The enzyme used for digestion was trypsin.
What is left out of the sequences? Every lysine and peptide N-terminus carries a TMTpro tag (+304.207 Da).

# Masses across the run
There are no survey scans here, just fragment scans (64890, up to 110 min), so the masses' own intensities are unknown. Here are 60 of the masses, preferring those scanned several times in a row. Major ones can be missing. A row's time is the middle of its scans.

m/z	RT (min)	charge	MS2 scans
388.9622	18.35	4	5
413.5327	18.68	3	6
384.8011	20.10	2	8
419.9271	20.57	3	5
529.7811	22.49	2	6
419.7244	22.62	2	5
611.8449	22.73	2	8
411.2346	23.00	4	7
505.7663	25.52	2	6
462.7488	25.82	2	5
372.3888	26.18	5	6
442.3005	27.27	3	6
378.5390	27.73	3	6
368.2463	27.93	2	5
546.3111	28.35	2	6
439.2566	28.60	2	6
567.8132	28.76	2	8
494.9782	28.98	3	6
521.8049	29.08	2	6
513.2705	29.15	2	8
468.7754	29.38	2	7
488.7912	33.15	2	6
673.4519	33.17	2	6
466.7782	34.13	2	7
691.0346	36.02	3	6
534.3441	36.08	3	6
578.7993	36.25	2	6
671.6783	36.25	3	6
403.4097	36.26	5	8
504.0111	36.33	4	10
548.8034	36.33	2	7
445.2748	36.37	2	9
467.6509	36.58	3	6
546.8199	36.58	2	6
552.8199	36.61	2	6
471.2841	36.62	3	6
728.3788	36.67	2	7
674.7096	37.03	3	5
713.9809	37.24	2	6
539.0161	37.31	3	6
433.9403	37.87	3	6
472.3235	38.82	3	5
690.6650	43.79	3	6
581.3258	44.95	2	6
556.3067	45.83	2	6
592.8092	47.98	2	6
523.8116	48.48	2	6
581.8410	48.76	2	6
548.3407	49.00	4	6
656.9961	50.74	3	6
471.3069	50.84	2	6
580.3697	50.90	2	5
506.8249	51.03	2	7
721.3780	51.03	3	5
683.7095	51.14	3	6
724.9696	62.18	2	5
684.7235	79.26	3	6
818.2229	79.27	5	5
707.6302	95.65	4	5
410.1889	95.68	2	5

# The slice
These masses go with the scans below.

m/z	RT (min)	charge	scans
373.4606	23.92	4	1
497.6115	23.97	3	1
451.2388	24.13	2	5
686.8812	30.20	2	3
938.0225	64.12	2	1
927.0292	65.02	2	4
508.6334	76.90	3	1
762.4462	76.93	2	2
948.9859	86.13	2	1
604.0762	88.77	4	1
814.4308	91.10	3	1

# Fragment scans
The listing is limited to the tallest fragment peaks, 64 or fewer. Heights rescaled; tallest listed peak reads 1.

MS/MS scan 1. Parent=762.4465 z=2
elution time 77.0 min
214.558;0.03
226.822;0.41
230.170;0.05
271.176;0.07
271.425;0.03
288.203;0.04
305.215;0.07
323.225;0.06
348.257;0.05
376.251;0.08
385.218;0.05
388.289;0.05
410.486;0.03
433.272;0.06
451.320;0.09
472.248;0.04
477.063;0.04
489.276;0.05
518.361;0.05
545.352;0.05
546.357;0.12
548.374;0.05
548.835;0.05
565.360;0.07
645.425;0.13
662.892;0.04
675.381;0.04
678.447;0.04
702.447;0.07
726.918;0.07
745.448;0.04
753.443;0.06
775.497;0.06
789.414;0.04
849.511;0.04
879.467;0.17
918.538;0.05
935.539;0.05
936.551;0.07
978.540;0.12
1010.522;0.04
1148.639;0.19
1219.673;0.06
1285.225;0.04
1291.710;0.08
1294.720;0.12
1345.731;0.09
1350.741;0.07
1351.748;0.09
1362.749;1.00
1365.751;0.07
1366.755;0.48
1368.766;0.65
Peak assignments: y2 = 288.203, y4 = 489.276, y6 = 675.381, y8 = 879.467, y9 = 978.540, y11 = 1148.639, b1 = 376.251, b2 = 433.272, b3 = 546.357, b4 = 645.425, b5 = 702.447, b6 = 849.511, b7 = 936.551, y2-17 = 271.176, y3-17 = 385.218, y4-17 = 472.248, b7-18 = 918.538, b10-17 = 1219.673, a1 = 348.257, a3 = 518.361, precursor-18^2 = 753.443, tag ion = 305.215
Assignment: AGLVGFSVSNLR [confident, 99%]

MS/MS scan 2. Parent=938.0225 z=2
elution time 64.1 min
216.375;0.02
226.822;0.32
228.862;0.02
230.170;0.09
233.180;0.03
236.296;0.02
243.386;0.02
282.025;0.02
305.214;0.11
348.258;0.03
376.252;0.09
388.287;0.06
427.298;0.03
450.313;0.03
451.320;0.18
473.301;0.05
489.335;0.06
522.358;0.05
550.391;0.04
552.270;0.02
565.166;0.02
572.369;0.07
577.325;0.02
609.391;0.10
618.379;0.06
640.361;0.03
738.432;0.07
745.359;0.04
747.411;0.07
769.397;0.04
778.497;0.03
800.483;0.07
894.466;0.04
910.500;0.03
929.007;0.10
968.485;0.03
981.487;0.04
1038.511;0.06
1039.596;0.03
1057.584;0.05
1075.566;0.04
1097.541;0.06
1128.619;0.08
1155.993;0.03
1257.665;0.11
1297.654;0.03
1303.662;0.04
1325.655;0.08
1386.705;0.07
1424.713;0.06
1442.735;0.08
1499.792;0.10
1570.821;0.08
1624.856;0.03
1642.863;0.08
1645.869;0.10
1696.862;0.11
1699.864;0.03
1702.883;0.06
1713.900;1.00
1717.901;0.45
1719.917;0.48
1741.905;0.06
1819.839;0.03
Peak assignments: y1 = 451.320, y2 = 550.391, y4 = 800.483, y7 = 1057.584, y8 = 1128.619, y9 = 1257.665, y10 = 1386.705, y11 = 1499.792, b1 = 376.252, b2 = 489.335, b3 = 618.379, b8 = 1075.566, b10 = 1325.655, b11 = 1424.713, a1 = 348.258, a10 = 1297.654, precursor-18^2 = 929.007, tag ion = 305.214
Assignment: ALEEAGAEVEVK plus a sodium ion in place of a proton (+21.982 Da), site not determined [probable, 90%]

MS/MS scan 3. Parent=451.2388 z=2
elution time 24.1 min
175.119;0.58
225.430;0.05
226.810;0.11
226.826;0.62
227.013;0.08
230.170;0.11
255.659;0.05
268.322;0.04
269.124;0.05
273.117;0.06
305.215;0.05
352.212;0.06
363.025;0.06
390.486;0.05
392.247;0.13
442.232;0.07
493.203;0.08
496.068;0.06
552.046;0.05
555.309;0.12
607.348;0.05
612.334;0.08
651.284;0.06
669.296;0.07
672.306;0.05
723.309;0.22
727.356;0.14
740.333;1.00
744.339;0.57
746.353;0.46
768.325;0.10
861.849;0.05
Peak assignments: none
Assignment: no peptide assigned

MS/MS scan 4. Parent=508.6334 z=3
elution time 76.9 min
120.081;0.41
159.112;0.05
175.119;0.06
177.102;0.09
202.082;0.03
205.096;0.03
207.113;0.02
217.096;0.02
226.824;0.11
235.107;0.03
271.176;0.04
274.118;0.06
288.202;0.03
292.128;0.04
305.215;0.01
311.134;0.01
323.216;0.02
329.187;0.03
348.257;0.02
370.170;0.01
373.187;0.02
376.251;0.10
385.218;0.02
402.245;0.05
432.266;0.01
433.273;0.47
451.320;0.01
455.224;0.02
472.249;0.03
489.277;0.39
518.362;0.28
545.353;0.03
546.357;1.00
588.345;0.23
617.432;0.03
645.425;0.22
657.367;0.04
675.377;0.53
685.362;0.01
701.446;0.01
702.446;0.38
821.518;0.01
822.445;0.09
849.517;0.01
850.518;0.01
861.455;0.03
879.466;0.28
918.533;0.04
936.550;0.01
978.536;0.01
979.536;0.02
The same neutral mass as scan 1, in a different charge state and at about the same time. The peaks in common include scan 1's b5, b6, b7, y2, y4, y6, y8 and y9.
Peak assignments: y1 = 175.119, y2 = 288.202, y3 = 402.245, y4 = 489.277, y5 = 588.345, y6 = 675.377, y7 = 822.445, y8 = 879.466, y9 = 978.536, b1 = 376.251, b2 = 433.273, b3 = 546.357, b4 = 645.425, b5 = 702.446, b6 = 849.517, b7 = 936.550, y2-17 = 271.176, y3-17 = 385.218, y4-17 = 472.249, y6-18 = 657.367, y6-18^2 = 329.187, y8-18 = 861.455, b7-18 = 918.533, a1 = 348.257, a3 = 518.362, a4 = 617.432, a6 = 821.518, internal GF-28 = 177.102, internal SN = 202.082, internal GF = 205.096, internal FS-28 = 207.113, internal FS-18 = 217.096, internal FS = 235.107, internal GFS-18 = 274.118, internal GFS = 292.128, imm(F) = 120.081, tag ion = 305.215, b6 M+1 = 850.518, y9 M+1 = 979.536
Assignment: AGLVGFSVSNLR [confident, 99%]

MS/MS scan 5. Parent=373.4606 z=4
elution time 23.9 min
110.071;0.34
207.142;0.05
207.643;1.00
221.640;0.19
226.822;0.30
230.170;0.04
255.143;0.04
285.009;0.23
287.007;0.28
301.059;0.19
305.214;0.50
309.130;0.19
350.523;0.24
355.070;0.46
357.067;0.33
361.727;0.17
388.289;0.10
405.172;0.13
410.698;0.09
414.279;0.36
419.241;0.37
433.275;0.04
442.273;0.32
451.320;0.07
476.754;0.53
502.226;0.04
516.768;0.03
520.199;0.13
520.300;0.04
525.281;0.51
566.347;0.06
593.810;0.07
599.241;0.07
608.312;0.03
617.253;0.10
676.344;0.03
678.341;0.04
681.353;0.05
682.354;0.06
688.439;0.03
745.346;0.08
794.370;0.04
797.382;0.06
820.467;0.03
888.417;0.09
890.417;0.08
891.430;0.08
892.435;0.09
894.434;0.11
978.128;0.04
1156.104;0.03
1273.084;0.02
Peak assignments: y1 = 451.320, y2 = 566.347, y3^2 = 361.727, y4^2 = 419.241, y5^2 = 476.754, y6^2 = 525.281, y6^3 = 350.523, b1 = 442.273, b1^2 = 221.640, y6-17^2 = 516.768, a1 = 414.279, internal PDDRD = 599.241, imm(H) = 110.071, tag ion = 305.214
Assignment: HPDDRDK [confident, 99%]

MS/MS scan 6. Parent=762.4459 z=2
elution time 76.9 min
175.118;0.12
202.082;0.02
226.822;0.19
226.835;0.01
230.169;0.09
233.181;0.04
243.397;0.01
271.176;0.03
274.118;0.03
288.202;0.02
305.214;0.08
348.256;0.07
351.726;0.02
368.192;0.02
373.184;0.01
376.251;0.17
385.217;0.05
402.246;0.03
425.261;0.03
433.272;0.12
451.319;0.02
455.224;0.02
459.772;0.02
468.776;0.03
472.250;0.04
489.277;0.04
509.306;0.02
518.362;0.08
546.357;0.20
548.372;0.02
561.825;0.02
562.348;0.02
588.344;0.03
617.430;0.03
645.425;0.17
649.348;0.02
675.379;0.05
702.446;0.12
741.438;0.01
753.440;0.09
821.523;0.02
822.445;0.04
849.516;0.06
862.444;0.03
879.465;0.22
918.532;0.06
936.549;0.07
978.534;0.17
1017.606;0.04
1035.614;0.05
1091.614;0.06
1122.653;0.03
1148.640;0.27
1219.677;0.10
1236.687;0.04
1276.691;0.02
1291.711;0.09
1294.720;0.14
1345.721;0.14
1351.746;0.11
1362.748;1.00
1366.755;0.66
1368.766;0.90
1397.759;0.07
The same neutral mass as scan 4, in a different charge state and at about the same time. Shared peaks include that scan's y2, y3, y4, y5, y6, y7, y8 and y9.
Peak assignments: y1 = 175.118, y2 = 288.202, y3 = 402.246, y4 = 489.277, y5 = 588.344, y6 = 675.379, y7 = 822.445, y8 = 879.465, y9 = 978.534, y10 = 1091.614, y11 = 1148.640, b1 = 376.251, b2 = 433.272, b3 = 546.357, b4 = 645.425, b5 = 702.446, b6 = 849.516, b7 = 936.549, b8 = 1035.614, b9 = 1122.653, b10 = 1236.687, y2-17 = 271.176, y3-17 = 385.217, y4-17 = 472.250, y8-17 = 862.444, b7-18 = 918.532, b8-18 = 1017.606, a1 = 348.256, a3 = 518.362, a4 = 617.430, a6 = 821.523, precursor-18^2 = 753.440, internal SN = 202.082, tag ion = 305.214
Assignment: AGLVGFSVSNLR [confident, 99%]

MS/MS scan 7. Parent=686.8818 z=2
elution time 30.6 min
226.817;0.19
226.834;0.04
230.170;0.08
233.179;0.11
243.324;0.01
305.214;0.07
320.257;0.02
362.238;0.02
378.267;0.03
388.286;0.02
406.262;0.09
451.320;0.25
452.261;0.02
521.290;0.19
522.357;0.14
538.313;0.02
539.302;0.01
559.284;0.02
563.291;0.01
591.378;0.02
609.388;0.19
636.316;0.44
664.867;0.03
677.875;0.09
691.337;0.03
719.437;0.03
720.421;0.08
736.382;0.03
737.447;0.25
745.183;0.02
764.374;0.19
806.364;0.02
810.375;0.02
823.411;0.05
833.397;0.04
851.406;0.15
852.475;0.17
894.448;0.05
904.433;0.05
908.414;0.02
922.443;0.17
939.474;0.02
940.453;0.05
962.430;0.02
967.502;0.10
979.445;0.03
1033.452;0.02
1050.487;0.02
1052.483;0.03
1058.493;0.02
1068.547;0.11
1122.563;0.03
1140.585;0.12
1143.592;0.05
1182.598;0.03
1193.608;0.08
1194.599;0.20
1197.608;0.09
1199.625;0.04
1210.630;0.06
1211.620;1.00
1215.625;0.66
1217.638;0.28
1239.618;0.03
Peak assignments: y1 = 451.320, y2 = 522.357, y3 = 609.388, y4 = 737.447, y5 = 852.475, y6 = 967.502, b1 = 406.262, b2 = 521.290, b3 = 636.316, b4 = 764.374, b5 = 851.406, b6 = 922.443, y3-18 = 591.378, y4-18 = 719.437, y4-17 = 720.421, b5-18 = 833.397, b6-18 = 904.433, a1 = 378.267, a4 = 736.382, a5 = 823.411, a6 = 894.448, precursor-18^2 = 677.875, tag ion = 305.214
Assignment: TDDQSAK [confident, 99%]

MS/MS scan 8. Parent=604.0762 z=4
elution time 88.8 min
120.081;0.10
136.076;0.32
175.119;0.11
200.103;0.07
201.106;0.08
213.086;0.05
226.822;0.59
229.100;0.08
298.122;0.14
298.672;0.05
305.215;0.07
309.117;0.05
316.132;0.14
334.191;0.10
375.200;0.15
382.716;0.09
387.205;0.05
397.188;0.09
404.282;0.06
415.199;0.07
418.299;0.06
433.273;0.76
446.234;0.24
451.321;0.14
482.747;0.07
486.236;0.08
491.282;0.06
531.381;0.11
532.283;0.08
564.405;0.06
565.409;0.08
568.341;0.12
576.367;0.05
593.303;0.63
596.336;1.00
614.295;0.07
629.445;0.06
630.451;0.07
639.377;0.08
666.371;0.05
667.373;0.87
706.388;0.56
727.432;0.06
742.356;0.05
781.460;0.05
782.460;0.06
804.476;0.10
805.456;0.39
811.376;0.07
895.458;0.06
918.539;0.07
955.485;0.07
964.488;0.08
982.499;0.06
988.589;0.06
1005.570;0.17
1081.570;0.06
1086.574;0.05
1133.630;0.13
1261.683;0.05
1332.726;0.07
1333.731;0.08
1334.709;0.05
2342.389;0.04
Peak assignments: y1 = 175.119, y3 = 375.200, y4 = 446.234, y5 = 593.303, y6 = 706.388, y7 = 805.456, y8 = 918.539, y9 = 1005.570, y10 = 1133.630, y11 = 1261.683, y12 = 1332.726, b1 = 433.273, b2 = 596.336, b3 = 667.373, b5 = 895.458, b6 = 982.499, b7 = 1081.570, b6-18 = 964.488, a2 = 568.341, a3 = 639.377, internal AQ = 200.103, internal PM-28 = 201.106, internal PM = 229.100, internal PMS-18 = 298.122, internal PMS = 316.132, internal PMSV = 415.199, internal PMSVA = 486.236, internal PMSVAQ = 614.295, imm(F) = 120.081, imm(Y) = 136.076, tag ion = 305.215, y12 M+1 = 1333.731
Assignment: QYAPMSVAQQSLVLFAAER [confident, 99%]

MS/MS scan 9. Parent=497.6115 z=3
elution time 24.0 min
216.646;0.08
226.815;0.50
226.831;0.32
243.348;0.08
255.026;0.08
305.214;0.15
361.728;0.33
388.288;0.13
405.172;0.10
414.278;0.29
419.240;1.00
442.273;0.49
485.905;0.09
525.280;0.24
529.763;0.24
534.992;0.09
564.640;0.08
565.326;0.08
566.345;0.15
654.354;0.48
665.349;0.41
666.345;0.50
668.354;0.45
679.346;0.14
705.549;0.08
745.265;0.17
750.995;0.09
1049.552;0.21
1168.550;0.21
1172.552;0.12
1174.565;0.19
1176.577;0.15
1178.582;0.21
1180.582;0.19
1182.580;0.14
Same neutral mass as scan 5, in a different charge state and at about the same time. Shared peaks include scan 5's b1, y2, y3^2, y4^2 and y6^2.
Peak assignments: y2 = 566.345, y3^2 = 361.728, y4^2 = 419.240, y6 = 1049.552, y6^2 = 525.280, b1 = 442.273, b3 = 654.354, a1 = 414.278, tag ion = 305.214
Assignment: HPDDRDK [probable, 90%]

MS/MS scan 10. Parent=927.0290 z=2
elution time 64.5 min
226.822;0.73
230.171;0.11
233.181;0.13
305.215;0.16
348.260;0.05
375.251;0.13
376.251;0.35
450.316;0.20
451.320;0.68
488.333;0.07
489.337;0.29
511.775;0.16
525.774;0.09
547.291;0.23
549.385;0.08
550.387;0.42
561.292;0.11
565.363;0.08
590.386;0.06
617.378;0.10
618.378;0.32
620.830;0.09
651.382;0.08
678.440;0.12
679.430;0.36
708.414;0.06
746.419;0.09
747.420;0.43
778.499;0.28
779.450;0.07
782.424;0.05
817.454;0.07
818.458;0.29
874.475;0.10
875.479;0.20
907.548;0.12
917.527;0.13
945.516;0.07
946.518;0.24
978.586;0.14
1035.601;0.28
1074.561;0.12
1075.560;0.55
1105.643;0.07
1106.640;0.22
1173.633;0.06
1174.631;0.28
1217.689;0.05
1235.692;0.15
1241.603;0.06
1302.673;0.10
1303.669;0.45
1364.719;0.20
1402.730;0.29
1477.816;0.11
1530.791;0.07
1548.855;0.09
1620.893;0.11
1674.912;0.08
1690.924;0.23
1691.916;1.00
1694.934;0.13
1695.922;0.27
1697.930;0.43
Against scan 2, the neutral mass is about 21.99 Da lighter. The peaks in common include that scan's b1, b2, b3, b8, y1 and y2. Shifted by that mass: scan 2's b10 to 1303.669, b11 to 1402.730, y4 to 778.499, y7 to 1035.601, y8 to 1106.640.
Peak assignments: y1 = 451.320, y2 = 550.387, y3 = 679.430, y4 = 778.499, y5 = 907.548, y6 = 978.586, y7 = 1035.601, y8 = 1106.640, y9 = 1235.692, y10 = 1364.719, y11 = 1477.816, b1 = 376.251, b2 = 489.337, b3 = 618.378, b4 = 747.420, b5 = 818.458, b6 = 875.479, b7 = 946.518, b8 = 1075.560, b9 = 1174.631, b10 = 1303.669, b11 = 1402.730, a1 = 348.260, a3 = 590.386, tag ion = 305.215
Assignment: ALEEAGAEVEVK [confident, 99%]

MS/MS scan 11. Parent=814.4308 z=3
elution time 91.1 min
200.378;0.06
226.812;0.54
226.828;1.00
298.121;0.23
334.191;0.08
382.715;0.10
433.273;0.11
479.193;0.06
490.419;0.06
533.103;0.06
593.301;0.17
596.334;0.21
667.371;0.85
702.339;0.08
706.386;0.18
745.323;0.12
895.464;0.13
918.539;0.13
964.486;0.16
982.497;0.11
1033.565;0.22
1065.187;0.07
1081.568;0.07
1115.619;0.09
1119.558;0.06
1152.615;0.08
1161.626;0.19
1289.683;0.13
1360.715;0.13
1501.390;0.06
Against scan 8, this peptide measures about 27.99 Da heavier. The peaks in common include that scan's b2, b3, b5, b6, b7, y5, y6 and y8. Shifted by that mass: that scan's y9 to 1033.565, y10 to 1161.626, y11 to 1289.683, y12 to 1360.715.
Peak assignments: y5 = 593.301, y6 = 706.386, y8 = 918.539, y9 = 1033.565, y10 = 1161.626, y11 = 1289.683, y12 = 1360.715, b1 = 433.273, b2 = 596.334, b3 = 667.371, b5 = 895.464, b6 = 982.497, b7 = 1081.568, b6-18 = 964.486
Assignment: QYAPMSVAQQS[Formyl]LVLFAAER [probable, 90%]

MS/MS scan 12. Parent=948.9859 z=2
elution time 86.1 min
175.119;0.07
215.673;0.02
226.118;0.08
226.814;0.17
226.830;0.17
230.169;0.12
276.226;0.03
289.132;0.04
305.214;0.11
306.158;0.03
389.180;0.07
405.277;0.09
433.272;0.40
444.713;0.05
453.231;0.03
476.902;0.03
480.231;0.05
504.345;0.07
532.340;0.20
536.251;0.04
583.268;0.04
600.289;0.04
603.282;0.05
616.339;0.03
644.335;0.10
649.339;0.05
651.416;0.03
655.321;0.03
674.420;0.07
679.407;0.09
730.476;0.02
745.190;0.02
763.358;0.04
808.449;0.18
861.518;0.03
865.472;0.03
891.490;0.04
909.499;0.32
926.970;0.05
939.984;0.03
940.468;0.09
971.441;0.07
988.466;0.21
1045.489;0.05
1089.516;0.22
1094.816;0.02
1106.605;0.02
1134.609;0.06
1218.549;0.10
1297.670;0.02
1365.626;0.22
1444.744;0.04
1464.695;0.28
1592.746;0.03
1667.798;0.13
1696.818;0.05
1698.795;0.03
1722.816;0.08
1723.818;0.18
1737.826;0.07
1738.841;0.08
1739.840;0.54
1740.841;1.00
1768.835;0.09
Peak assignments: y1 = 175.119, y2 = 306.158, y3 = 453.231, y4 = 600.289, y5 = 763.358, y7 = 988.466, y8 = 1089.516, y9 = 1218.549, y10 = 1365.626, y11 = 1464.695, b1 = 433.272, b2 = 532.340, b3 = 679.407, b4 = 808.449, b5 = 909.499, b7 = 1134.609, b8 = 1297.670, b9 = 1444.744, y2-17 = 289.132, y4-17 = 583.268, y7-17 = 971.441, y8-18^2 = 536.251, b5-18 = 891.490, a1 = 405.277, a2 = 504.345, a3 = 651.416, precursor-18^2 = 939.984, precursor-17^2 = 940.468, internal PQ = 226.118, internal PQY = 389.180, tag ion = 305.214
Assignment: QVFETPQYFFMR [confident, 99%]

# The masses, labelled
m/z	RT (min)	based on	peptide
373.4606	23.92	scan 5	HPDDRDK
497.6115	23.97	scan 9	HPDDRDK
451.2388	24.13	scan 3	unknown
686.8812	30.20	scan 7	TDDQSAK
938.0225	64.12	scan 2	ALEEAGAEVEVK with a sodium ion in place of a proton (+21.982 Da); the site is not settled
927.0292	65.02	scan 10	ALEEAGAEVEVK
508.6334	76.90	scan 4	AGLVGFSVSNLR
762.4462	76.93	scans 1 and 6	AGLVGFSVSNLR
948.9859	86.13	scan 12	QVFETPQYFFMR
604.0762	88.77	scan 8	QYAPMSVAQQSLVLFAAER
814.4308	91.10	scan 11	QYAPMSVAQQS[Formyl]LVLFAAER